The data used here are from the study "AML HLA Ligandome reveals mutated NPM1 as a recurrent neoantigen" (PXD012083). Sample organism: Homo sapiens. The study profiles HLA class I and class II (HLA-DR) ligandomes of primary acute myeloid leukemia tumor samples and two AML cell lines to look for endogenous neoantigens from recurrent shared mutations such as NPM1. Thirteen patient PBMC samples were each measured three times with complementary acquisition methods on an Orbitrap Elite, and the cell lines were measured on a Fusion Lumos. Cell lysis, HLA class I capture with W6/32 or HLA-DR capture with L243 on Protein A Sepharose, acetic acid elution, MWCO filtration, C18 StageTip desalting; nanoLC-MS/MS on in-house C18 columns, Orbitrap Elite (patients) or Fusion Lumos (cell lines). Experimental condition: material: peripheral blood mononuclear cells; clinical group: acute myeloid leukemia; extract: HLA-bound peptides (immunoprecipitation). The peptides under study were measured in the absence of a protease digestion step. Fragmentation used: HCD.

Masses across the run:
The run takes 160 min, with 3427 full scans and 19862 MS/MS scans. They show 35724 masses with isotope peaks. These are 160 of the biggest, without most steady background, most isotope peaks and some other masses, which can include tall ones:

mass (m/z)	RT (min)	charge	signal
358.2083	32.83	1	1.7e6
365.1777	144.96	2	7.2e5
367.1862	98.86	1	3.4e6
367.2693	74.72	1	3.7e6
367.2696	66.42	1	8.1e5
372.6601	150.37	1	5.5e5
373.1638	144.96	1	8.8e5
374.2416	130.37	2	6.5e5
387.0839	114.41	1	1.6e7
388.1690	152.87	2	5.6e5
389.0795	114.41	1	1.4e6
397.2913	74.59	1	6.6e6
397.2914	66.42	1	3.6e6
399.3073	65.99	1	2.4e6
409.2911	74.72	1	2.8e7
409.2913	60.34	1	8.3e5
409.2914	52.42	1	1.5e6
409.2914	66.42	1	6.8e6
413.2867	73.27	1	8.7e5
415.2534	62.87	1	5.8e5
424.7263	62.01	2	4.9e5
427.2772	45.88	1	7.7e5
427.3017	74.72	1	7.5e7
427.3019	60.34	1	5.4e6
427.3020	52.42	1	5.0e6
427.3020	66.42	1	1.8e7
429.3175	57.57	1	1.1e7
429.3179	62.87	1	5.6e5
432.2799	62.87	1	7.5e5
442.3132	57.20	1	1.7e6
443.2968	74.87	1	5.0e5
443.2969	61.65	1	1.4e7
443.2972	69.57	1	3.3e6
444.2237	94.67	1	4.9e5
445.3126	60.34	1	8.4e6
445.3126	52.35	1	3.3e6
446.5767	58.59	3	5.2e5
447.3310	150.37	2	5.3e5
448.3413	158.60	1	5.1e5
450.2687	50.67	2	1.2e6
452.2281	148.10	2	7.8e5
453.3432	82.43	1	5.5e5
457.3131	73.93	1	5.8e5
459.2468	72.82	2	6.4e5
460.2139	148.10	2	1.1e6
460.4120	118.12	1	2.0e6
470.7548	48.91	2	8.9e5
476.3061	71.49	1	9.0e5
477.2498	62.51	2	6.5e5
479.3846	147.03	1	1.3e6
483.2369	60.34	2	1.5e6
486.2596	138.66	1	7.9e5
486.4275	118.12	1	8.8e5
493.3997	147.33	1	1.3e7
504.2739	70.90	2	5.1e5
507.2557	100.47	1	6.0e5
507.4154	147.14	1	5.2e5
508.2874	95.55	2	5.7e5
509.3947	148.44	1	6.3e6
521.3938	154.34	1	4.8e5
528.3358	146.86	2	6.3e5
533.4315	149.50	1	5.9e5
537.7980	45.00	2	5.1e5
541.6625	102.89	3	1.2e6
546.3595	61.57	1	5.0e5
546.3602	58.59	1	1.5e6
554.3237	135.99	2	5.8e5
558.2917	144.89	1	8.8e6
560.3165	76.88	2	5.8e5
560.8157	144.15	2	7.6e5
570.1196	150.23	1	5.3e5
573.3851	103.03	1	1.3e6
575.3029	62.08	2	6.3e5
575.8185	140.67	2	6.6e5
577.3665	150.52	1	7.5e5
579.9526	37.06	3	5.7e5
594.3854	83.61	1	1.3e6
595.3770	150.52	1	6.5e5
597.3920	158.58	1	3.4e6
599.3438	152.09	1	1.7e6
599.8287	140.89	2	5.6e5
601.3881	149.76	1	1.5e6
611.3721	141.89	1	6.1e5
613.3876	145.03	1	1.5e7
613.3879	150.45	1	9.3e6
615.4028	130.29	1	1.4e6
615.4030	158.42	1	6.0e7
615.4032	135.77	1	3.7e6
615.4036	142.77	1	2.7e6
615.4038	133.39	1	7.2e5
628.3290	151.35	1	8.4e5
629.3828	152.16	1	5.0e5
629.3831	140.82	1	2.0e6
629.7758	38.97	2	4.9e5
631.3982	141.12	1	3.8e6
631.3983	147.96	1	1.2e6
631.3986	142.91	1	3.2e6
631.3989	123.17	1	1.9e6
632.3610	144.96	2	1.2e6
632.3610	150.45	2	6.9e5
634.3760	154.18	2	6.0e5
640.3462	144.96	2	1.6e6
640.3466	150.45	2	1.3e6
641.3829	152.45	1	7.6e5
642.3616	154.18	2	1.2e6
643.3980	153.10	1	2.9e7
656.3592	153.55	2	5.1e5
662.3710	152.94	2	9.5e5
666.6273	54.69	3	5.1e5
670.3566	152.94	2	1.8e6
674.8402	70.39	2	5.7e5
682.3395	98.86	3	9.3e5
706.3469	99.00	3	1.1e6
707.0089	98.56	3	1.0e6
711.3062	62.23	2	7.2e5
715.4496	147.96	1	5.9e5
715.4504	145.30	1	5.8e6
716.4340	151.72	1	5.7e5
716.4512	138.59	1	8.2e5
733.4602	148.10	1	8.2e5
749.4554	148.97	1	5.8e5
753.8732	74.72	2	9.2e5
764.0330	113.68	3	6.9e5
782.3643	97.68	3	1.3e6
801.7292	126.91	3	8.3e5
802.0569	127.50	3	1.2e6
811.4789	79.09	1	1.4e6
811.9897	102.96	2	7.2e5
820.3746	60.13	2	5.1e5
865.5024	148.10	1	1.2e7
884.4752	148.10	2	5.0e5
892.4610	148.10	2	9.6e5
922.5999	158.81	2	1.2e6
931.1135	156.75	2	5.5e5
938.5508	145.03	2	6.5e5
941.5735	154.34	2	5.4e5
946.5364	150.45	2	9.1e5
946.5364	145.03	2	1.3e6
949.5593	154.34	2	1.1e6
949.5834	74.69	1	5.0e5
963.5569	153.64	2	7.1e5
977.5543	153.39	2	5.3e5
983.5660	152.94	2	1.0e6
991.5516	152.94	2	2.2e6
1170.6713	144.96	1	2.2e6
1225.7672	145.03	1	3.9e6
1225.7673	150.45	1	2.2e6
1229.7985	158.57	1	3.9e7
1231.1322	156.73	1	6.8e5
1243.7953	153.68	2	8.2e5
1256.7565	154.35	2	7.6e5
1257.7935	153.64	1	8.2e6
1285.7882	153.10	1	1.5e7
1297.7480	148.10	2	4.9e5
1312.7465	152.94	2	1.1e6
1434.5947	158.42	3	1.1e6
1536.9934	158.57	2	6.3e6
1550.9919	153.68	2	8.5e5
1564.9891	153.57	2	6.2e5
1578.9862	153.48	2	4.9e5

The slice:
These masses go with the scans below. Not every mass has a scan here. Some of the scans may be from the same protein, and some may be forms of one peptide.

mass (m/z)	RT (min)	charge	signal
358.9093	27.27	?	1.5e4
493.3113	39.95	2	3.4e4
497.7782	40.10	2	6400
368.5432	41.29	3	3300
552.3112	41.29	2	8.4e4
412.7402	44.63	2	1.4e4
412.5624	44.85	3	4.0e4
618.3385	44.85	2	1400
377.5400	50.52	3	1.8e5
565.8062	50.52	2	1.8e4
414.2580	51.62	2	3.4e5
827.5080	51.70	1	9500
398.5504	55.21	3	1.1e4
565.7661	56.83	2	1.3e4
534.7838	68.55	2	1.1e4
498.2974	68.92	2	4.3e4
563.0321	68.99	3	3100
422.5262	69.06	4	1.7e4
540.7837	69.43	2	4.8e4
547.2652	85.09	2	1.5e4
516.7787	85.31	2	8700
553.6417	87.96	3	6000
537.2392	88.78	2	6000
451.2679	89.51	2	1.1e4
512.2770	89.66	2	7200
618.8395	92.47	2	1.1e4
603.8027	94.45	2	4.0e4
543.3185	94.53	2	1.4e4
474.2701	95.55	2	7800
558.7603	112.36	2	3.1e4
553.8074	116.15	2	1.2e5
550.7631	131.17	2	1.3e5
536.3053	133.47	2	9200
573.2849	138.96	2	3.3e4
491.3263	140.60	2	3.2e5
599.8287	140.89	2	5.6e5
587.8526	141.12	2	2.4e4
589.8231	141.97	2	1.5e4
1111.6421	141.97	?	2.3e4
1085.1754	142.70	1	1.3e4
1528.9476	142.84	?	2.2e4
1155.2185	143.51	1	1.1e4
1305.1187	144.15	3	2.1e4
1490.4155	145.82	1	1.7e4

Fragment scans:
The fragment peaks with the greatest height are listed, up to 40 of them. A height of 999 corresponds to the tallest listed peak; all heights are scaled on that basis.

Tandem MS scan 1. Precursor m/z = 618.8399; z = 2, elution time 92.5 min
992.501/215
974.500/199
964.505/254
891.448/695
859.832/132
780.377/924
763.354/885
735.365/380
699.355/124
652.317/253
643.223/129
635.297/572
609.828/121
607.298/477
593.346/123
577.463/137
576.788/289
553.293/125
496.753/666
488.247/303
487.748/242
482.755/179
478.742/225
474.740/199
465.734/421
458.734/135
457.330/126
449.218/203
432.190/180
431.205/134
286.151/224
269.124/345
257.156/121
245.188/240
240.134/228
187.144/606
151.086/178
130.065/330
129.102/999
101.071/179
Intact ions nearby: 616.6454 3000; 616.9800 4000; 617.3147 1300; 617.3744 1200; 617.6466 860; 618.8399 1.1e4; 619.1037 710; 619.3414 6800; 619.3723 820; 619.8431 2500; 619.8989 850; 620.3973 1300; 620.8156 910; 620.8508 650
Interpreted peaks: 245.188 = y2+; 286.151 = b2+; 449.218 = b3+; 635.297 = b4+; 763.354 = b5+; 891.448 = b6+; 992.501 = b7+; 496.753 = b7++; 553.293 = b8++; 269.124 = b2-NH3+; 431.205 = b3-H2O+; 432.190 = b3-NH3+; 974.500 = b7-H2O+; 487.748 = b7-H2O++; 488.247 = b7-NH3++; 607.298 = a4+; 735.365 = a5+; 964.505 = a7+; 609.828 = prec-H2O++; 101.071 = imm. Q
Candidate: ERYWQKTLL
Estimated confidence: firm
Other candidates: none
Source protein: Plexin-D1 (PLXND1, Q9Y4D7)

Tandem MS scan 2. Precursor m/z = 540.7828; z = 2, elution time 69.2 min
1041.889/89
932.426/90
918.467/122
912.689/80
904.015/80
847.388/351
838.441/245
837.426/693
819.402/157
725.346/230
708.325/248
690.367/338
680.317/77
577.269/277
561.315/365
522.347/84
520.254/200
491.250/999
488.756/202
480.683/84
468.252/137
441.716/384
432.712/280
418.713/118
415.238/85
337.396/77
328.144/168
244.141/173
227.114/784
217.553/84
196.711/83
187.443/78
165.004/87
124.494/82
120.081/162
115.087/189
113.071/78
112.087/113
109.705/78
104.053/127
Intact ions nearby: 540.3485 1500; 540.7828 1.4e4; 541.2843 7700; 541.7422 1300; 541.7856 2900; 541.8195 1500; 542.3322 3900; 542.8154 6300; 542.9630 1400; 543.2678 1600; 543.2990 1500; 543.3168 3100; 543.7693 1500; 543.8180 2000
Interpreted peaks: 561.315 = y5+; 690.367 = y6+; 837.426 = y7+; 244.141 = b2+; 520.254 = b4+; 577.269 = b5+; 708.325 = b6+; 432.712 = b7++; 819.402 = y7-H2O+; 488.756 = y8-NH3++; 227.114 = b2-NH3+; 847.388 = b7-NH3+; 680.317 = a6+; 104.053 = imm. M; 112.087 = imm. R-NH3; 120.081 = imm. F
Candidate: SRFEGMRVV
Estimated confidence: firm
Other candidates: none
Source protein: Sodium channel protein type 5 subunit alpha (SCN5A, Q14524) (or a close relative)

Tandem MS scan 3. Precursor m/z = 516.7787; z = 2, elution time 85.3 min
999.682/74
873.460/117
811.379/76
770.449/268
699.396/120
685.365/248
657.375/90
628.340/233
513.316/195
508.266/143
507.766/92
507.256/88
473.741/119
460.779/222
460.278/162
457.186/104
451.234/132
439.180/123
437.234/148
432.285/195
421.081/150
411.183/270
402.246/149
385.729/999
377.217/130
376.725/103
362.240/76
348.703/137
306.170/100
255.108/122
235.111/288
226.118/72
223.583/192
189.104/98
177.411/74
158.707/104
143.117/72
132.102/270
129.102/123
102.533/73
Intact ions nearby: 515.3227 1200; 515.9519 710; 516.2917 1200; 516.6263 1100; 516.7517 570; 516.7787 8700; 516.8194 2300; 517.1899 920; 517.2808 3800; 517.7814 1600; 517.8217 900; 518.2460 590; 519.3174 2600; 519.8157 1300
Interpreted peaks: 132.102 = y1+; 235.111 = y2+; 513.316 = b4+; 628.340 = b5+; 685.365 = b6+; 451.234 = b8++; 255.108 = b2-NH3+; 508.266 = prec-NH3++
Candidate: DRLKDGLCL
Estimated confidence: firm
Other candidates: none
Source protein: Ankyrin repeat and LEM domain-containing protein 2 (ANKLE2, Q86XL3)

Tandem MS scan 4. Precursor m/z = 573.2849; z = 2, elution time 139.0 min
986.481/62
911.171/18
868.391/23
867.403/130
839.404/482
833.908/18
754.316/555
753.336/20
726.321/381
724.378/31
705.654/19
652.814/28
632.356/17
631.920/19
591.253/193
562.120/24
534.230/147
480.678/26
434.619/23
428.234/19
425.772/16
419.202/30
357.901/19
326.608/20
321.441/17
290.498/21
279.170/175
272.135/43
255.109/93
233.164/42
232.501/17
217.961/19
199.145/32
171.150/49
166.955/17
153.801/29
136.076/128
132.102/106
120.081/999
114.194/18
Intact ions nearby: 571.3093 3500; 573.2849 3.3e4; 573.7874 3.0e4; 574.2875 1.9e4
Interpreted peaks: 132.102 = y1+; 279.170 = y2+; 272.135 = b2+; 419.202 = b3+; 534.230 = b4+; 591.253 = b5+; 754.316 = b6+; 867.403 = b7+; 255.109 = b2-NH3+; 726.321 = a6+; 839.404 = a7+; 120.081 = imm. F; 136.076 = imm. Y
Candidate: DRFDGYIFL
Estimated confidence: firm
Other candidates: none
Source protein: Regulator of nonsense transcripts 3A (UPF3A, Q9H1J1)

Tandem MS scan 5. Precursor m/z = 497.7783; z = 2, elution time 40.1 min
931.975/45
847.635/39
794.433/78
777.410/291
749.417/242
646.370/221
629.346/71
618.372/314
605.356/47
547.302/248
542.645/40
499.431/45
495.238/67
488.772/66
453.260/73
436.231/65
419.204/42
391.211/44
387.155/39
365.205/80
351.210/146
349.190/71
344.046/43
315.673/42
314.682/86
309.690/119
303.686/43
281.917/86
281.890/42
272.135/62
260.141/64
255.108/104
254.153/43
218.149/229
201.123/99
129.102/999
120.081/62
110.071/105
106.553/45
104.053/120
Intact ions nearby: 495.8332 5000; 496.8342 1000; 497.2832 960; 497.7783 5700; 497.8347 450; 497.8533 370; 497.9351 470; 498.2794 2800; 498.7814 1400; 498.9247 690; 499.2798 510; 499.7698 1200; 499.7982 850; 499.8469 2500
Interpreted peaks: 218.149 = y2+; 349.190 = y3+; 272.135 = b2+; 419.204 = b3+; 547.302 = b4+; 646.370 = b5+; 777.410 = b6+; 453.260 = b7++; 201.123 = y2-NH3+; 255.108 = b2-NH3+; 629.346 = b5-NH3+; 314.682 = b5-H2O++; 391.211 = a3+; 618.372 = a5+; 749.417 = a6+; 488.772 = prec-H2O++; 104.053 = imm. M; 120.081 = imm. F
Candidate: DRFKVMKA
Estimated confidence: firm
Other candidates: none
Source protein: Large ribosomal subunit protein eL14 (RPL14, P50914)

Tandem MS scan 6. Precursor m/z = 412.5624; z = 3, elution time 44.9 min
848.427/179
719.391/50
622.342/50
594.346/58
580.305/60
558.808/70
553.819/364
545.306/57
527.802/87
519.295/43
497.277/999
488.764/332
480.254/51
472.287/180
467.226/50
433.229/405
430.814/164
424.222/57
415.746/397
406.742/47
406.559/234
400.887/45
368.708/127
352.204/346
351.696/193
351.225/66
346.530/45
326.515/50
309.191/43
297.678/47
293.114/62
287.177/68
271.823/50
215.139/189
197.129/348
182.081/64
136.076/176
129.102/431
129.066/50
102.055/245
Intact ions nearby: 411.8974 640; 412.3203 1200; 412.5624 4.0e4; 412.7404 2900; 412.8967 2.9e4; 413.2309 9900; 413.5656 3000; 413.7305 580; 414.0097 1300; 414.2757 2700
Interpreted peaks: 182.081 = y1+; 467.226 = y3+; 580.305 = y4+; 368.708 = y5++; 433.229 = y6++; 497.277 = y7++; 553.819 = y8++; 527.802 = b8++; 293.114 = y2-H2O+; 848.427 = y6-NH3+; 424.222 = y6-H2O++; 488.764 = y7-NH3++; 545.306 = y8-NH3++; 519.295 = b8-NH3++; 102.055 = a1+; 215.139 = a2+; 406.559 = prec-H2O+++; 136.076 = imm. Y
Candidate: ELKERIREY
Estimated confidence: firm
Other candidates: none
Source protein: Ankyrin repeat and LEM domain-containing protein 2 (ANKLE2, Q86XL3)

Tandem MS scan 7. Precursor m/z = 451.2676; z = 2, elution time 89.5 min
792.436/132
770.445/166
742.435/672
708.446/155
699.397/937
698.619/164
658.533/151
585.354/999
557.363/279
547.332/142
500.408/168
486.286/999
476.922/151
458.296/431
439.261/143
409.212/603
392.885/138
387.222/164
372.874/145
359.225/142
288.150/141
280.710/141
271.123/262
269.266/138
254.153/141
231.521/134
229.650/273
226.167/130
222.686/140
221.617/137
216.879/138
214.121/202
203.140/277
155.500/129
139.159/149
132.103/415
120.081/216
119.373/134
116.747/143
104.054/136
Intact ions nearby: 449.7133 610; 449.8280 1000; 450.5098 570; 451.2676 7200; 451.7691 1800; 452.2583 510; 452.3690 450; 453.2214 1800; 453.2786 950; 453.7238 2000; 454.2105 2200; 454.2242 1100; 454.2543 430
Interpreted peaks: 132.103 = y1+; 203.140 = y2+; 288.150 = b2+; 387.222 = b3+; 486.286 = b4+; 585.354 = b5+; 699.397 = b6+; 770.445 = b7+; 271.123 = b2-NH3+; 359.225 = a3+; 557.363 = a5+; 214.121 = internal VN; 104.054 = imm. M
Candidate: MRVVVNAL
Estimated confidence: firm
Other candidates: none
Source protein: Sodium channel protein type 5 subunit alpha (SCN5A, Q14524) (or a close relative)

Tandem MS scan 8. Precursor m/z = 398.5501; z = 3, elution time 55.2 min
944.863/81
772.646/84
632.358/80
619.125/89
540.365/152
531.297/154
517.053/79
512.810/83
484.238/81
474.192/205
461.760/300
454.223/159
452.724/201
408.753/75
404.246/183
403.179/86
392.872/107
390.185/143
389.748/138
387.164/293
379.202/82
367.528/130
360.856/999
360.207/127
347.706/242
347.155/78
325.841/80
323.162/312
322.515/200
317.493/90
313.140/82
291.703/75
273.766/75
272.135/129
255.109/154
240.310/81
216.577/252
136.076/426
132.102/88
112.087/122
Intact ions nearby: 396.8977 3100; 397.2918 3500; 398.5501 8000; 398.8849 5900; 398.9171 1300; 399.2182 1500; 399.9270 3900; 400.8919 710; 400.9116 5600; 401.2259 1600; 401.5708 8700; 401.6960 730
Interpreted peaks: 132.102 = y1+; 404.246 = y6++; 461.760 = y7++; 360.207 = y8+++; 272.135 = b2+; 387.164 = b3+; 474.192 = b4+; 540.365 = y4-NH3+; 531.297 = y8-NH3++; 255.109 = b2-NH3+; 392.872 = prec-NH3+++; 112.087 = imm. R-NH3; 136.076 = imm. Y
Candidate: DRDSYRRIL
Estimated confidence: firm
Other candidates: none
Source protein: cAMP-dependent protein kinase type I-alpha regulatory subunit (PRKAR1A, P10644) (or a close relative)

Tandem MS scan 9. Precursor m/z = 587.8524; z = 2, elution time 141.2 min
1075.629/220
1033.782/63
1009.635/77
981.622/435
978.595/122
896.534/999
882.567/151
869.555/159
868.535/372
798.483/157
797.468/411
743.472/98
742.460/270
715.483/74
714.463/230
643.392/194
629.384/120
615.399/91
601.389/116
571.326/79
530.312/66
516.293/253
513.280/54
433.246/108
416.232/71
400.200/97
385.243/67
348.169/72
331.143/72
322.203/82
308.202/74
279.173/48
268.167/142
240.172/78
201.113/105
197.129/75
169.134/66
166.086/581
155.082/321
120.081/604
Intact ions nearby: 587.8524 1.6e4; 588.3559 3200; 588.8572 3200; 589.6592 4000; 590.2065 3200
Interpreted peaks: 166.086 = y1+; 279.173 = y2+; 433.246 = y4+; 978.595 = y8+; 1075.629 = y9+; 197.129 = b2+; 516.293 = b4+; 629.384 = b5+; 742.460 = b6+; 896.534 = b8+; 1009.635 = b9+; 798.483 = y7-NH3+; 169.134 = a2+; 714.463 = a6+; 868.535 = a8+; 981.622 = a9+; 155.082 = internal PG; 268.167 = internal LPG; 530.312 = internal PYRL; 643.392 = internal PYRLL; 120.081 = imm. F
Candidate: VPYRLLPGIF
Estimated confidence: firm
Other candidates: none
Source protein: 7-dehydrocholesterol reductase (DHCR7, Q9UBM7)

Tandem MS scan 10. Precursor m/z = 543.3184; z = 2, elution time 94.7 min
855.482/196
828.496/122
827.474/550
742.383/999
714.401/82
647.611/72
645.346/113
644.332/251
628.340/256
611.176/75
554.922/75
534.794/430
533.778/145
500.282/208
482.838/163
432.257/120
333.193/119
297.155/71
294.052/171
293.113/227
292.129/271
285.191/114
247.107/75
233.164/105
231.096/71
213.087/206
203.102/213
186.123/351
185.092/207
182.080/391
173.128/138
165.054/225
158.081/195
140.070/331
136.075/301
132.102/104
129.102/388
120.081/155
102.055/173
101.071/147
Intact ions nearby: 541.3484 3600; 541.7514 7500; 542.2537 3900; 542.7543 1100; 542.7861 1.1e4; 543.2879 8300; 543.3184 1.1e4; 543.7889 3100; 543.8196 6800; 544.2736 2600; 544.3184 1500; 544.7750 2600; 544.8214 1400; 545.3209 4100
Interpreted peaks: 132.102 = y1+; 500.282 = b4+; 628.340 = b5+; 742.383 = b6+; 101.071 = imm. Q; 102.055 = imm. E
Candidate: TRIEQNLVL
Estimated confidence: firm
Other candidates: none
Source protein: Cullin-9 (CUL9, Q8IWT3)

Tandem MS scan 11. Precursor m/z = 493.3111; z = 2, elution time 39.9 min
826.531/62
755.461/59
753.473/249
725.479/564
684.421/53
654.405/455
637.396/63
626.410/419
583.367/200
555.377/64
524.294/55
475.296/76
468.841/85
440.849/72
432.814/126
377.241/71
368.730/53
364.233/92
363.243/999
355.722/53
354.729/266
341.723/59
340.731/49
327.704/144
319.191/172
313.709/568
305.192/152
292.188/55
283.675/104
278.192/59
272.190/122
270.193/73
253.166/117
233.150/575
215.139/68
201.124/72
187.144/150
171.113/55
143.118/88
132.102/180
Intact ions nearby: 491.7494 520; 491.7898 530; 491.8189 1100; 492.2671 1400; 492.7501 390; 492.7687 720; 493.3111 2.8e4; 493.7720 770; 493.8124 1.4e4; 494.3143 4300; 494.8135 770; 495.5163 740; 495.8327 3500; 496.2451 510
Interpreted peaks: 132.102 = y1+; 233.150 = y2+; 270.193 = b2+; 583.367 = b5+; 292.188 = b5++; 654.405 = b6+; 327.704 = b6++; 753.473 = b7+; 377.241 = b7++; 215.139 = y2-H2O+; 253.166 = b2-NH3+; 283.675 = b5-NH3++; 319.191 = b6-NH3++; 368.730 = b7-NH3++; 626.410 = a6+; 725.479 = a7+
Candidate: IRKGQAVTL
Estimated confidence: firm
Other candidates: none
Source protein: Squalene synthase (FDFT1, P37268)

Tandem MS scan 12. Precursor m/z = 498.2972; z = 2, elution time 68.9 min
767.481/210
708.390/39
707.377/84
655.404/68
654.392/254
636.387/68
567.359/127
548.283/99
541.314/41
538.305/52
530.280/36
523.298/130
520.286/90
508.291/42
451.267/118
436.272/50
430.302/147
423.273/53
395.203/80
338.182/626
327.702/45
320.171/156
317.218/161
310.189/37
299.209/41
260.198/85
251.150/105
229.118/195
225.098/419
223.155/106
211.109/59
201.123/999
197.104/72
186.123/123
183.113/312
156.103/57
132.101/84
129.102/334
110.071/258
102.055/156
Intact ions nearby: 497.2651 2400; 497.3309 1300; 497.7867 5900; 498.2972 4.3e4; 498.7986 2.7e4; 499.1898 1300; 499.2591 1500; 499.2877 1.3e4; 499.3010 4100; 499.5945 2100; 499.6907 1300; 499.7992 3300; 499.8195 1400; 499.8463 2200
Interpreted peaks: 132.101 = y1+; 260.198 = y2+; 317.218 = y3+; 430.302 = y4+; 567.359 = y5+; 654.392 = y6+; 327.702 = y6++; 767.481 = y7+; 229.118 = b2+; 299.209 = y3-H2O+; 636.387 = y6-H2O+; 211.109 = b2-H2O+; 548.283 = b5-H2O+; 102.055 = a1+; 201.123 = a2+; 186.123 = internal GK; 197.104 = internal SH-CO; 223.155 = internal HI-CO; 225.098 = internal SH; 251.150 = internal HI; 320.171 = internal ISH-H2O; 338.182 = internal ISH; 395.203 = internal SHIG; 451.267 = internal ISHI; 110.071 = imm. H
Candidate: EVISHIGKL
Estimated confidence: firm
Other candidates: none
Source protein: Syntaxin-18 (STX18, Q9P2W9)

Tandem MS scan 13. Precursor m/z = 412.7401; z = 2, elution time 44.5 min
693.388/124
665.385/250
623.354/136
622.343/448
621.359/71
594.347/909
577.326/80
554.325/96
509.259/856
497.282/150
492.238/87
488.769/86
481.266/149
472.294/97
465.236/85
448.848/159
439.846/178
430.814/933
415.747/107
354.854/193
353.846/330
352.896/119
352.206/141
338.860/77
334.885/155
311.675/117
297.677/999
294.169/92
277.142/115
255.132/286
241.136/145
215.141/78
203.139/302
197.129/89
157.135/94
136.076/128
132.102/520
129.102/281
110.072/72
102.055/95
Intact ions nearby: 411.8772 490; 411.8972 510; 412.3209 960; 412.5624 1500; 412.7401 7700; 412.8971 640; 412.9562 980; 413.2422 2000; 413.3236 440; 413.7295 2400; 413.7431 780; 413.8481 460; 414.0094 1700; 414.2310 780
Interpreted peaks: 132.102 = y1+; 203.139 = y2+; 294.169 = b2+; 509.259 = b5+; 255.132 = b5++; 622.343 = b6+; 311.675 = b6++; 277.142 = b2-NH3+; 481.266 = a5+; 594.347 = a6+; 110.072 = imm. H
Candidate: HRGTGIAL
Estimated confidence: tentative
Other candidates: RNHTLAL - speculative
Source protein: Succinate dehydrogenase cytochrome b560 subunit, mitochondrial (SDHC, Q99643), if the peptide is right

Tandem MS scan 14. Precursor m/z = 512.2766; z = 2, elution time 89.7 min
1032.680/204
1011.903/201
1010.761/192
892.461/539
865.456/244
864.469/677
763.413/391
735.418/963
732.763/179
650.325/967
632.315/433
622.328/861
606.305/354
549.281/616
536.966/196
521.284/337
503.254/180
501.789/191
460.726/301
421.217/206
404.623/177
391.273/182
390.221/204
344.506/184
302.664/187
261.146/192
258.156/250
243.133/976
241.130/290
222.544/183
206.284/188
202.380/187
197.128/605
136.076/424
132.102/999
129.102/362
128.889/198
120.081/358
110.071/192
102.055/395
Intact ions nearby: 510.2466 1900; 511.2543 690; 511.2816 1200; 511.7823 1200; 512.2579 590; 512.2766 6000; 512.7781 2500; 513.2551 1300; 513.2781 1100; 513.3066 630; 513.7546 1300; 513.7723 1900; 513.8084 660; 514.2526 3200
Interpreted peaks: 132.102 = y1+; 261.146 = y2+; 258.156 = b2+; 421.217 = b3+; 549.281 = b4+; 650.325 = b5+; 763.413 = b6+; 892.461 = b7+; 243.133 = y2-H2O+; 241.130 = b2-NH3+; 632.315 = b5-H2O+; 521.284 = a4+; 735.418 = a6+; 102.055 = imm. E; 136.076 = imm. Y
Candidate: TRYQTLEL
Estimated confidence: firm
Other candidates: none
Source protein: Homeobox protein Hox-B5 (HOXB5, P09067) (or a close relative)

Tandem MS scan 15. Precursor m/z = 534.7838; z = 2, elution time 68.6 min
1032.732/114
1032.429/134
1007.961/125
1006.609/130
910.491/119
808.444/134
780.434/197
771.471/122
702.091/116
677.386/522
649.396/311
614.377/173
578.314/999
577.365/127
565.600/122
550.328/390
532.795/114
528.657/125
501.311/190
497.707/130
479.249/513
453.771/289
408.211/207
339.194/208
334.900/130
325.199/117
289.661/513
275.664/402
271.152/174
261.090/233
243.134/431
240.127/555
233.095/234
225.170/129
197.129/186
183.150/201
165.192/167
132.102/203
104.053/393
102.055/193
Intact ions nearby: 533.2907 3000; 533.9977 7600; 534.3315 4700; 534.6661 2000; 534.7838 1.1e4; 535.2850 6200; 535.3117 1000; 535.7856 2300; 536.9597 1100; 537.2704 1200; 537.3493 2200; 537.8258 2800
Interpreted peaks: 132.102 = y1+; 271.152 = b2+; 408.211 = b3+; 479.249 = b4+; 240.127 = b4++; 578.314 = b5+; 289.661 = b5++; 677.386 = b6+; 339.194 = b6++; 243.134 = y2-H2O+; 233.095 = internal ME-CO; 261.090 = internal ME; 102.055 = imm. E; 104.053 = imm. M
Candidate: NRHAVVMEL
Estimated confidence: firm
Other candidates: none
Source protein: Serine/threonine-protein kinase RIO2 (RIOK2, Q9BVS4)

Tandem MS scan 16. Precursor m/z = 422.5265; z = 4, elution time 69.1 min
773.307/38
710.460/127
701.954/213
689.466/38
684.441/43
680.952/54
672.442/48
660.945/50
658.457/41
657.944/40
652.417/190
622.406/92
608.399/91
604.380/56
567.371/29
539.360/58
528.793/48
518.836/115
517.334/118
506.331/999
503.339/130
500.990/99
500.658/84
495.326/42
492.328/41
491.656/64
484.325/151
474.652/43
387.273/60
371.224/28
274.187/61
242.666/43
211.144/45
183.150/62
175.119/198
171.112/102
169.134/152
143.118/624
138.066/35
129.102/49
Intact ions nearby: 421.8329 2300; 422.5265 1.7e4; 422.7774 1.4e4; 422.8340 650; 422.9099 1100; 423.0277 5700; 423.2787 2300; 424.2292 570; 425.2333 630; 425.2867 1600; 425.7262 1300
Interpreted peaks: 175.119 = y1+; 274.187 = y2+; 387.273 = y3+; 484.325 = y4+; 242.666 = y4++; 684.441 = y6+; 518.836 = y9++; 660.945 = y11++; 710.460 = y12++; 506.331 = y13+++; 539.360 = y14+++; 171.112 = b2+; 495.326 = b5+; 652.417 = y11-NH3++; 701.954 = y12-NH3++; 143.118 = a2+; 183.150 = internal PL-CO; 211.144 = internal PL
Candidate: AVPVKRPRVTVPLVR
Estimated confidence: firm
Other candidates: none
Source protein: RNA-binding protein Raly (RALY, Q9UKM9)

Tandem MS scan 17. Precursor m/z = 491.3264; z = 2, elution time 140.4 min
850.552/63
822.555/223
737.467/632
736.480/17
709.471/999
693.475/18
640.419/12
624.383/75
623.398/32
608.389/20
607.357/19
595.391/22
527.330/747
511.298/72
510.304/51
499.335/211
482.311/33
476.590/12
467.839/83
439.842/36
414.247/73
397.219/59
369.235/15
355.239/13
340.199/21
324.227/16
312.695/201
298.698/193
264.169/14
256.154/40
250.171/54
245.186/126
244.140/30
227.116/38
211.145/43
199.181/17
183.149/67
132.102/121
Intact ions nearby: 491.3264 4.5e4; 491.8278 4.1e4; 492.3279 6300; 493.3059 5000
Interpreted peaks: 132.102 = y1+; 245.186 = y2+; 244.140 = b2+; 414.247 = b4+; 527.330 = b5+; 264.169 = b5++; 624.383 = b6+; 312.695 = b6++; 737.467 = b7+; 369.235 = b7++; 850.552 = b8+; 227.116 = b2-NH3+; 340.199 = b3-NH3+; 397.219 = b4-NH3+; 510.304 = b5-NH3+; 607.357 = b6-NH3+; 499.335 = a5+; 709.471 = a7+; 822.555 = a8+; 183.149 = internal LP-CO; 211.145 = internal LP; 324.227 = internal LPL
Candidate: SRLGLPLLL
Estimated confidence: good
Other candidates: RSLGPLLLL - speculative
Source protein: tRNA-splicing endonuclease subunit Sen34 (TSEN34, Q9BSV6)

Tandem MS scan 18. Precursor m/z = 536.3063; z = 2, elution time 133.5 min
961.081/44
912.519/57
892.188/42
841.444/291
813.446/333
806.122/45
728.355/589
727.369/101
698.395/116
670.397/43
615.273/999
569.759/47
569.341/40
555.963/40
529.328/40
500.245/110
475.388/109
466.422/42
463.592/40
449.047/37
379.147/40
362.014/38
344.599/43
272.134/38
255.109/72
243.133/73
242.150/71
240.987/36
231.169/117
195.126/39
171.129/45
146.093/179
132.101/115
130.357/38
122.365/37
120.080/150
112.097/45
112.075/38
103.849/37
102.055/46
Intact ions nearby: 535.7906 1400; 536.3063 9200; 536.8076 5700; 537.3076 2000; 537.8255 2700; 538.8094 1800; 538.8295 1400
Interpreted peaks: 132.101 = y1+; 231.169 = y2+; 272.134 = b2+; 500.245 = b4+; 615.273 = b5+; 728.355 = b6+; 841.444 = b7+; 255.109 = b2-NH3+; 813.446 = a7+
Candidate: DRLDDIIVL
Estimated confidence: firm
Other candidates: none
Source protein: LysM and putative peptidoglycan-binding domain-containing protein 3 (LYSMD3, Q7Z3D4)

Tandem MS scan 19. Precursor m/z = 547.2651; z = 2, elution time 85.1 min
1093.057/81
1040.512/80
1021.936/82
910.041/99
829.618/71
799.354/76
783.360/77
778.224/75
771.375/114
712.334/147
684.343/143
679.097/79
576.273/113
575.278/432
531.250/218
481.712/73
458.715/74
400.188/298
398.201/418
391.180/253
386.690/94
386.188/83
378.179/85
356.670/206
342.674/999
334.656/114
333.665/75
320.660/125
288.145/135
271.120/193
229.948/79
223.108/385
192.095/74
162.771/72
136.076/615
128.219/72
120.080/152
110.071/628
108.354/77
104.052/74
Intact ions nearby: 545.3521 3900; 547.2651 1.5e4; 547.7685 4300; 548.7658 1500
Interpreted peaks: 288.145 = b2+; 575.278 = b4+; 712.334 = b5+; 356.670 = b5++; 799.354 = b6+; 400.188 = b6++; 481.712 = b7++; 271.120 = b2-NH3+; 391.180 = b6-H2O++; 104.052 = imm. M; 110.071 = imm. H; 136.076 = imm. Y
Candidate: MRWTHSYL
Estimated confidence: good
Other candidates: none
Source protein: Basement membrane-specific heparan sulfate proteoglycan core protein (HSPG2, P98160)

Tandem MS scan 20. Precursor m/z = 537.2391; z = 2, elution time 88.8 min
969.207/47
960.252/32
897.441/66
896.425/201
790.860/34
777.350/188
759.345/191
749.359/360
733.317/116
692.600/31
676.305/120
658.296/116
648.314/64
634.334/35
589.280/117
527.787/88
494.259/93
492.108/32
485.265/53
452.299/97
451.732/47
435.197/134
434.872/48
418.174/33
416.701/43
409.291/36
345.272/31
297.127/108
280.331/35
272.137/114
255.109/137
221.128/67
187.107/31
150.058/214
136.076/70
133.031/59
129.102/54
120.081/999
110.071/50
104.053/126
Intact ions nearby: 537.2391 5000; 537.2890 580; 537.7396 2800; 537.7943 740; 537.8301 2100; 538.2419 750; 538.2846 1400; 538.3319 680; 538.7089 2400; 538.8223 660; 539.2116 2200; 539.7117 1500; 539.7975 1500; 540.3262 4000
Interpreted peaks: 150.058 = y1+; 297.127 = y2+; 272.137 = b2+; 435.197 = b3+; 589.280 = b5+; 676.305 = b6+; 777.350 = b7+; 255.109 = b2-NH3+; 418.174 = b3-NH3+; 658.296 = b6-H2O+; 759.345 = b7-H2O+; 648.314 = a6+; 749.359 = a7+; 104.053 = imm. M; 120.081 = imm. F; 136.076 = imm. Y
Candidate: DRYPGSTFM
Estimated confidence: firm
Other candidates: none
Source protein: ATP-citrate synthase (ACLY, P53396)

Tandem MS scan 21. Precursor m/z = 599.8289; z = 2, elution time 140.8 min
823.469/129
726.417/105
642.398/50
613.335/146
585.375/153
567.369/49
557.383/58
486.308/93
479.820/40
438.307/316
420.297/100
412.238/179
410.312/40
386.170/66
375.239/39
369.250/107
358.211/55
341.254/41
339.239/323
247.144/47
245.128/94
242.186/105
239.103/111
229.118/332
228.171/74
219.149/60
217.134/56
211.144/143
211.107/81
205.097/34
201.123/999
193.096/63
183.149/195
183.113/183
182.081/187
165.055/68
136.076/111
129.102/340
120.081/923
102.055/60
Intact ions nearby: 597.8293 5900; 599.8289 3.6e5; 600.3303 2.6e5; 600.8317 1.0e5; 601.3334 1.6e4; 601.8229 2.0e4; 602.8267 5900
Interpreted peaks: 182.081 = y1+; 239.103 = y2+; 386.170 = y3+; 613.335 = y5+; 726.417 = y6+; 823.469 = y7+; 412.238 = y7++; 229.118 = b2+; 211.107 = b2-H2O+; 102.055 = a1+; 201.123 = a2+; 183.149 = internal PL-CO; 205.097 = internal FG; 211.144 = internal PL; 217.134 = internal FP-CO; 219.149 = internal VF-CO; 228.171 = internal KV; 242.186 = internal LK; 245.128 = internal FP; 247.144 = internal VF; 339.239 = internal PLK; 341.254 = internal LKV; 358.211 = internal FPL; 375.239 = internal KVF; 438.307 = internal PLKV; 486.308 = internal FPLK; 585.375 = internal PLKVF; 642.398 = internal PLKVFG; 120.081 = imm. F; 136.076 = imm. Y
Candidate: EVFPLKVFGY
Estimated confidence: firm
Other candidates: none
Source protein: Transmembrane protein 35B (TMEM35B, Q8NCS4)

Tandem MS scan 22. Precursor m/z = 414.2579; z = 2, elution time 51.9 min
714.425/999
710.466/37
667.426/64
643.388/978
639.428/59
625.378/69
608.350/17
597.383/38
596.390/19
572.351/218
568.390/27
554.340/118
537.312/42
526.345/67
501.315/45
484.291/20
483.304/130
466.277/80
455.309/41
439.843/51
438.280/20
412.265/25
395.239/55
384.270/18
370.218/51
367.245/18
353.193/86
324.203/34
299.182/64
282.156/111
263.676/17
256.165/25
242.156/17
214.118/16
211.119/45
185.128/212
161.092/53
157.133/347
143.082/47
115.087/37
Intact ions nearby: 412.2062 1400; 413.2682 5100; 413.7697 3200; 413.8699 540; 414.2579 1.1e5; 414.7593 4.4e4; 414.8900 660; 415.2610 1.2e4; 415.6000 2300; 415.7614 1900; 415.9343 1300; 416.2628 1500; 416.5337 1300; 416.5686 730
Interpreted peaks: 161.092 = y2+; 501.315 = y5+; 572.351 = y6+; 643.388 = y7+; 714.425 = y8+; 185.128 = b2+; 256.165 = b3+; 483.304 = b5+; 242.156 = b5++; 596.390 = b6+; 667.426 = b7+; 143.082 = y2-H2O+; 214.118 = y3-H2O+; 484.291 = y5-NH3+; 466.277 = b5-NH3+; 157.133 = a2+; 455.309 = a5+; 568.390 = a6+; 639.428 = a7+; 299.182 = internal AAR; 370.218 = internal AAAR; 412.265 = internal AARL
Candidate: LAAARLAAA
Estimated confidence: firm
Other candidates: none
Source protein: Protein disulfide-isomerase A3 (PDIA3, P30101)

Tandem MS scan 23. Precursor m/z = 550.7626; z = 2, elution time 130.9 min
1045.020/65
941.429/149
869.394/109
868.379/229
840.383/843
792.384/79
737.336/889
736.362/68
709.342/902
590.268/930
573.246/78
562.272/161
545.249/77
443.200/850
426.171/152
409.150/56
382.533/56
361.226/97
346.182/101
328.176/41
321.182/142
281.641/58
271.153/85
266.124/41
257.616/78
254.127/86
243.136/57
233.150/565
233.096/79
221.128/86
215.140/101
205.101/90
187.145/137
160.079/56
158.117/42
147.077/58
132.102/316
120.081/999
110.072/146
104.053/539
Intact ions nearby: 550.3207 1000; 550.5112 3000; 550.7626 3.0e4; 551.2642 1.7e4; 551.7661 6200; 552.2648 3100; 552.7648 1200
Interpreted peaks: 132.102 = y1+; 233.150 = y2+; 271.153 = b2+; 328.176 = b3+; 443.200 = b4+; 590.268 = b5+; 737.336 = b6+; 868.379 = b7+; 215.140 = y2-H2O+; 346.182 = y3-H2O+; 254.127 = b2-NH3+; 426.171 = b4-NH3+; 573.246 = b5-NH3+; 562.272 = a5+; 709.342 = a6+; 840.383 = a7+; 205.101 = internal MT-CO; 233.096 = internal MT; 104.053 = imm. M; 120.081 = imm. F
Candidate: NRGDFFMTL
Estimated confidence: firm
Other candidates: none
Source protein: Vacuolar protein sorting-associated protein 16 homolog (VPS16, Q9H269)

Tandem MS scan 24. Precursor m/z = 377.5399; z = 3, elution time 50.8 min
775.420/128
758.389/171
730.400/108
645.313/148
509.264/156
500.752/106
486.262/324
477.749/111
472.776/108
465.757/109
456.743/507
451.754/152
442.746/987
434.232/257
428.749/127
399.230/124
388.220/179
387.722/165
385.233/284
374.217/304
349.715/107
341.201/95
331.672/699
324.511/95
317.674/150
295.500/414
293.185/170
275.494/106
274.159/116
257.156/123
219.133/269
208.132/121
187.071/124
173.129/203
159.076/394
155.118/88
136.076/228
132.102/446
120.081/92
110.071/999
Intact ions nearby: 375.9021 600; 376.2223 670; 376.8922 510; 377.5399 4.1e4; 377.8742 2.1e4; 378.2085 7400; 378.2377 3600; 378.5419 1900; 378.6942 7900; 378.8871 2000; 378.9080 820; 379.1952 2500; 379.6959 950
Interpreted peaks: 132.102 = y1+; 219.133 = y2+; 472.776 = y7++; 187.071 = b2+; 331.672 = b5++; 775.420 = b6+; 456.743 = b7++; 645.313 = b5-NH3+; 758.389 = b6-NH3+; 159.076 = a2+; 110.071 = imm. H; 136.076 = imm. Y
Candidate: DAYRRIHSL
Estimated confidence: firm
Other candidates: none
Source protein: Lys-63-specific deubiquitinase BRCC36 (BRCC3, P46736)

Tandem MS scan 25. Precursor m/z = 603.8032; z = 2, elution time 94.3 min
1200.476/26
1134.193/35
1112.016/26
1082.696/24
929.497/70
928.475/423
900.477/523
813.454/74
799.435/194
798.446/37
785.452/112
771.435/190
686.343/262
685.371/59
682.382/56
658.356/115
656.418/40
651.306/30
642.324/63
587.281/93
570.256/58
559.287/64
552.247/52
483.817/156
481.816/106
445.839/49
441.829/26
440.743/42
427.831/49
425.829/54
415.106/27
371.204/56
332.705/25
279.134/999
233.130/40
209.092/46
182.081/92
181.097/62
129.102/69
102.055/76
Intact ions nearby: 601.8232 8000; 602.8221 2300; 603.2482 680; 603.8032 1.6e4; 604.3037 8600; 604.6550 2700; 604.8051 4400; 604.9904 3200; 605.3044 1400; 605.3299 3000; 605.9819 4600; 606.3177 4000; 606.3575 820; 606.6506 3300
Interpreted peaks: 182.081 = y1+; 279.134 = y2+; 371.204 = b3+; 587.281 = b5+; 686.343 = b6+; 799.435 = b7+; 928.475 = b8+; 570.256 = b5-NH3+; 559.287 = a5+; 658.356 = a6+; 771.435 = a7+; 900.477 = a8+; 102.055 = imm. E
Candidate: DVRDTVLEPY
Estimated confidence: firm
Other candidates: none
Source protein: Zinc finger CCCH domain-containing protein 18 (ZC3H18, Q86VM9)

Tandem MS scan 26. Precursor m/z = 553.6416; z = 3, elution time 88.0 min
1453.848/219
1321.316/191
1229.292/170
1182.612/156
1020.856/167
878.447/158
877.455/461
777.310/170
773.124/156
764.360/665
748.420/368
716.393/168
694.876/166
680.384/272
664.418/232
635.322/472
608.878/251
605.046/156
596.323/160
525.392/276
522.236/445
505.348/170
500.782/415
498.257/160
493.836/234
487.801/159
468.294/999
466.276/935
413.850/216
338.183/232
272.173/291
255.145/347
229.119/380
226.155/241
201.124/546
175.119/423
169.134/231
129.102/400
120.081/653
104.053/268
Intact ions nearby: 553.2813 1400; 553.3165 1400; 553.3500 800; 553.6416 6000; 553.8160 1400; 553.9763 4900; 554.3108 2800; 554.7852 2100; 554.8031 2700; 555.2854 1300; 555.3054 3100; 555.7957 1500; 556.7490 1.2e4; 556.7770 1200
Interpreted peaks: 175.119 = y1+; 272.173 = y2+; 468.294 = y4+; 664.418 = y6+; 466.276 = y12+++; 498.257 = b8++; 596.323 = b10++; 255.145 = y2-NH3+; 120.081 = imm. F
Candidate: FDYRGRLSPVPVPR
Estimated confidence: good
Other candidates: none
Source protein: RNA-binding protein Raly (RALY, Q9UKM9)

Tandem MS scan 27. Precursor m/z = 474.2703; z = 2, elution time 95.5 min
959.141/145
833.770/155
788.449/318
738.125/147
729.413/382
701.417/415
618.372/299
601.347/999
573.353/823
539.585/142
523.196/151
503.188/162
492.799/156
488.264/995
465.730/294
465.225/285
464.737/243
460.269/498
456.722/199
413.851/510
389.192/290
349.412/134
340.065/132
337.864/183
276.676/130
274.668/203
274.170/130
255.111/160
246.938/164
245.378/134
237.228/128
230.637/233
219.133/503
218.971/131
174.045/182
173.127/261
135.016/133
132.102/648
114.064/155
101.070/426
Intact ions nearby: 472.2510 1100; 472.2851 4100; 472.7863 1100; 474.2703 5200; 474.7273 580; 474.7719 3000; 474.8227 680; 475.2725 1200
Interpreted peaks: 132.102 = y1+; 219.133 = y2+; 460.269 = y4+; 389.192 = b3+; 488.264 = b4+; 601.347 = b5+; 729.413 = b6+; 573.353 = a5+; 101.070 = imm. Q
Candidate: MRTVIQSL
Estimated confidence: good
Other candidates: none
Source protein: Symplekin (SYMPK, Q92797)

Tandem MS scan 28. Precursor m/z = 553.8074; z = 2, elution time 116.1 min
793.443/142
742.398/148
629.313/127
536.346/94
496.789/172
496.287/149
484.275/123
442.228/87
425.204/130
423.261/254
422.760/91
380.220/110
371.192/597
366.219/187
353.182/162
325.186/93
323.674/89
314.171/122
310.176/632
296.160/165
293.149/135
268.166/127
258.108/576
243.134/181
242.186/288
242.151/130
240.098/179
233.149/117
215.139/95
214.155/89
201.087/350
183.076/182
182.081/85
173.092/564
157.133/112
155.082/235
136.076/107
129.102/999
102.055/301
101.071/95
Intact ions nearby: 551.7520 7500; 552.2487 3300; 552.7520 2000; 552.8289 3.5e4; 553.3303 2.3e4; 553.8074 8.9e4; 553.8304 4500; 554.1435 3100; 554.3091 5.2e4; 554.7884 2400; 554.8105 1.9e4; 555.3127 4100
Interpreted peaks: 182.081 = y1+; 310.176 = y2+; 423.261 = y3+; 536.346 = y4+; 793.443 = y6+; 201.087 = b2+; 314.171 = b3+; 293.149 = y2-NH3+; 183.076 = b2-H2O+; 296.160 = b3-H2O+; 425.204 = b4-H2O+; 102.055 = a1+; 173.092 = a2+; 353.182 = internal IEQ-H2O; 371.192 = internal IEQ; 442.228 = internal AIEQ; 484.275 = internal IEQI; 101.071 = imm. Q; 136.076 = imm. Y
Candidate: EAIEQILKY
Estimated confidence: firm
Other candidates: none
Source protein: Protein SHQ1 homolog (SHQ1, Q6PI26)

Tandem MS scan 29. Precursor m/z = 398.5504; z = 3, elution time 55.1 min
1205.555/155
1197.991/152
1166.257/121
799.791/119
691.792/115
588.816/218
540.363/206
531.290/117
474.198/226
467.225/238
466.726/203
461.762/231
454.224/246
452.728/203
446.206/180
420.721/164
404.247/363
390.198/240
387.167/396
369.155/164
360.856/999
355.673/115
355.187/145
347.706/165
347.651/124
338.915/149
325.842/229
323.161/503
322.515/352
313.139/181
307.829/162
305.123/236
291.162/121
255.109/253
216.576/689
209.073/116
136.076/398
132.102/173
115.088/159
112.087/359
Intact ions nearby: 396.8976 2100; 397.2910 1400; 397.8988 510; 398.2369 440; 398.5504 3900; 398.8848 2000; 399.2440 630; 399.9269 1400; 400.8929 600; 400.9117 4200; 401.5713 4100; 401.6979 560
Same precursor as scan 8 and at about the same time. Recurring here: that scan's b3+, b4+, y1+, y6++ and y7++.
Interpreted peaks: 132.102 = y1+; 404.247 = y6++; 461.762 = y7++; 387.167 = b3+; 474.198 = b4+; 540.363 = y4-NH3+; 255.109 = b2-NH3+; 369.155 = b3-H2O+; 466.726 = b7-NH3++; 112.087 = imm. R-NH3; 136.076 = imm. Y; 467.225 = b7-NH3++ isotope
Candidate: DRDSYRRIL
Estimated confidence: firm
Other candidates: none
Source protein: cAMP-dependent protein kinase type I-alpha regulatory subunit (PRKAR1A, P10644) (or a close relative)

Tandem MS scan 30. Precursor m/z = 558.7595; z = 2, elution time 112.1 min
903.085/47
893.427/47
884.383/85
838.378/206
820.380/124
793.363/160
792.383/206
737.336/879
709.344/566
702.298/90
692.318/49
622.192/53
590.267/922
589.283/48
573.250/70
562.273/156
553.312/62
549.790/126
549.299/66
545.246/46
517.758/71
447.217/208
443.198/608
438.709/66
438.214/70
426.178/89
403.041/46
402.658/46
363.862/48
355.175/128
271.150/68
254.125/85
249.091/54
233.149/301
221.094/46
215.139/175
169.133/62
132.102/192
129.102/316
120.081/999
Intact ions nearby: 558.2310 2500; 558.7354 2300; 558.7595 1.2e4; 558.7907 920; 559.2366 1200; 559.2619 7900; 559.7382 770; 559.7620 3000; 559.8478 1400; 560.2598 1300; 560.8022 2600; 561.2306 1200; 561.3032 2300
Compared with scan 23, the neutral mass is about 15.99 Da heavier. The peaks in common include that scan's b2+, b4+, b5+, b6+, y1+ and y2+.
Interpreted peaks: 132.102 = y1+; 233.149 = y2+; 271.150 = b2+; 443.198 = b4+; 590.267 = b5+; 737.336 = b6+; 215.139 = y2-H2O+; 254.125 = b2-NH3+; 562.273 = a5+; 709.344 = a6+; 221.094 = internal M(ox)T-CO; 249.091 = internal M(ox)T; 120.081 = imm. F
Candidate: NRGDFFM(ox)TL
Estimated confidence: firm
Other candidates: none
Source protein: Vacuolar protein sorting-associated protein 16 homolog (VPS16, Q9H269)

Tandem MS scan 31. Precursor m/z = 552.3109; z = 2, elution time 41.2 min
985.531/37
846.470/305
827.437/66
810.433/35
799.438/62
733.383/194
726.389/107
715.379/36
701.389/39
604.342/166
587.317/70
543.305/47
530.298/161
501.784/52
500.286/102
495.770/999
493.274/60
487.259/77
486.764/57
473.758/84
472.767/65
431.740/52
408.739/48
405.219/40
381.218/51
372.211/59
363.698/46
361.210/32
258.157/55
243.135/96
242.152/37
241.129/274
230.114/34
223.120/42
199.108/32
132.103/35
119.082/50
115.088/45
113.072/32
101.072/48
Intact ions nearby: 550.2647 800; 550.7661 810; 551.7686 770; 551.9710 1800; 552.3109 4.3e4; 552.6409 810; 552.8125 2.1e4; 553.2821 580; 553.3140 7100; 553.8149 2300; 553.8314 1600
Interpreted peaks: 132.103 = y1+; 361.210 = y3+; 604.342 = y5+; 733.383 = y6+; 846.470 = y7+; 501.784 = y8++; 258.157 = b2+; 500.286 = b4+; 587.317 = b5+; 372.211 = b6++; 486.764 = b8++; 242.152 = y2-H2O+; 243.135 = y2-NH3+; 715.379 = y6-H2O+; 985.531 = y8-NH3+; 493.274 = y8-NH3++; 241.129 = b2-NH3+; 726.389 = b6-NH3+; 363.698 = b6-NH3++; 827.437 = b7-NH3+; 543.305 = prec-H2O++; 230.114 = internal TQ; 101.072 = imm. Q
Candidate: TRLESRTQL
Estimated confidence: firm
Other candidates: none
Source protein: Transcription elongation factor SPT6 (SUPT6H, Q7KZ85)

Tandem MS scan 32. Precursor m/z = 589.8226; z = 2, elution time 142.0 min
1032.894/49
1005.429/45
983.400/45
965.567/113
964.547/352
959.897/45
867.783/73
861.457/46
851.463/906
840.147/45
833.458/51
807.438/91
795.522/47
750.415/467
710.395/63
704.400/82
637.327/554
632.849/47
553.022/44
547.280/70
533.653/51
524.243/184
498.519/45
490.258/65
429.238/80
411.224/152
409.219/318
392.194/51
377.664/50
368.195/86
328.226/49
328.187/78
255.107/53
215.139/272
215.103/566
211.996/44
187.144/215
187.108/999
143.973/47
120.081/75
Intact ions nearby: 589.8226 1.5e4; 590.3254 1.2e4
Interpreted peaks: 409.219 = y3+; 524.243 = y4+; 637.327 = y5+; 750.415 = y6+; 851.463 = y7+; 964.547 = y8+; 215.103 = b2+; 328.187 = b3+; 429.238 = b4+; 392.194 = y3-NH3+; 833.458 = y7-H2O+; 411.224 = b4-H2O+; 187.108 = a2+; 187.144 = internal IT-CO; 215.139 = internal IT; 328.226 = internal ITI; 120.081 = imm. F
Candidate: DVITIIDRSF
Estimated confidence: firm
Other candidates: none
Source protein: Proliferation marker protein Ki-67 (MKI67, P46013)

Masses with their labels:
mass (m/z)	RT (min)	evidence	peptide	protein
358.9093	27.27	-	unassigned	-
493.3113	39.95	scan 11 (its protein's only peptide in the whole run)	IRKGQAVTL	FDFT1 (rests on one peptide)
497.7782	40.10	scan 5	DRFKVMKA	RPL14
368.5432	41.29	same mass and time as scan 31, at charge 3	TRLESRTQL	SUPT6H
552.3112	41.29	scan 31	TRLESRTQL	SUPT6H
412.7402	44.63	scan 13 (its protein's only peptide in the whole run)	HRGTGIAL (uncertain)	SDHC, if the peptide is right (rests on one peptide)
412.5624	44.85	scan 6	ELKERIREY	ANKLE2
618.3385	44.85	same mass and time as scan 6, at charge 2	ELKERIREY	ANKLE2
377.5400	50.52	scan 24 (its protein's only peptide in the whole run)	DAYRRIHSL	BRCC3 (rests on one peptide)
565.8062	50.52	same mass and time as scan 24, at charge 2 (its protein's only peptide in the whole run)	DAYRRIHSL	BRCC3 (rests on one peptide)
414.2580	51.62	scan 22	LAAARLAAA	PDIA3
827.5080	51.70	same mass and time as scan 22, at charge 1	LAAARLAAA	PDIA3
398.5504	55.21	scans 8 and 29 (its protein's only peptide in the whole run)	DRDSYRRIL	PRKAR1A (or a close relative) (rests on one peptide)
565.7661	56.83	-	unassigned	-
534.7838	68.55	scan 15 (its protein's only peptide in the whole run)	NRHAVVMEL	RIOK2 (rests on one peptide)
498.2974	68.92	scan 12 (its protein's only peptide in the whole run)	EVISHIGKL	STX18 (rests on one peptide)
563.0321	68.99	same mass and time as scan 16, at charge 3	AVPVKRPRVTVPLVR	RALY
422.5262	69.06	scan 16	AVPVKRPRVTVPLVR	RALY
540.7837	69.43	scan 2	SRFEGMRVV	SCN5A (or a close relative)
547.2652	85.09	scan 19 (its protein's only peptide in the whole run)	MRWTHSYL	HSPG2 (rests on one peptide)
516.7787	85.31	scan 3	DRLKDGLCL	ANKLE2
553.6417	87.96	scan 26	FDYRGRLSPVPVPR	RALY
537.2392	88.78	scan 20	DRYPGSTFM	ACLY
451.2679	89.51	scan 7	MRVVVNAL	SCN5A (or a close relative)
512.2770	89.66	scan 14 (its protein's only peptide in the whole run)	TRYQTLEL	HOXB5 (or a close relative) (rests on one peptide)
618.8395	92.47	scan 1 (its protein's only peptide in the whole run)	ERYWQKTLL	PLXND1 (rests on one peptide)
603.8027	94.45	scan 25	DVRDTVLEPY	ZC3H18
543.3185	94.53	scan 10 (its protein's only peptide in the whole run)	TRIEQNLVL	CUL9 (rests on one peptide)
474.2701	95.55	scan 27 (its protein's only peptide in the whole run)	MRTVIQSL	SYMPK (rests on one peptide)
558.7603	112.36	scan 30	NRGDFFM(ox)TL	VPS16
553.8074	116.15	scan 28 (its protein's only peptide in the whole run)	EAIEQILKY	SHQ1 (rests on one peptide)
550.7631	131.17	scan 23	NRGDFFMTL	VPS16
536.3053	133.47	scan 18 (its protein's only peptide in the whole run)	DRLDDIIVL	LYSMD3 (rests on one peptide)
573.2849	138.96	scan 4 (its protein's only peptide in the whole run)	DRFDGYIFL	UPF3A (rests on one peptide)
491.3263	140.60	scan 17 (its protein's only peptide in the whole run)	SRLGLPLLL	TSEN34 (rests on one peptide)
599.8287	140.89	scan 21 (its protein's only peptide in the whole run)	EVFPLKVFGY	TMEM35B (rests on one peptide)
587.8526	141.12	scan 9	VPYRLLPGIF	DHCR7
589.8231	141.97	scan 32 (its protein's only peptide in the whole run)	DVITIIDRSF	MKI67 (rests on one peptide)
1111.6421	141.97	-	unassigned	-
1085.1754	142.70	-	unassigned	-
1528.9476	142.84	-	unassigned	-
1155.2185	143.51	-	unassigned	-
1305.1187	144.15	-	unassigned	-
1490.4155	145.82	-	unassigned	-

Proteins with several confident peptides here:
- Scans 2 and 7: 2 peptides of Sodium channel protein type 5 subunit alpha (SCN5A, Q14524). These scans cover residues 1315-1327 of its 2016 residues. Each could also come from a close relative.
- Scans 3 and 6: 2 peptides of Ankyrin repeat and LEM domain-containing protein 2 (ANKLE2, Q86XL3). These scans cover residues 279-287 and 463-471 of its 938 residues.
- Scans 16 and 26: 2 peptides of RNA-binding protein Raly (RALY, Q9UKM9). These scans cover residues 128-156 of its 306 residues.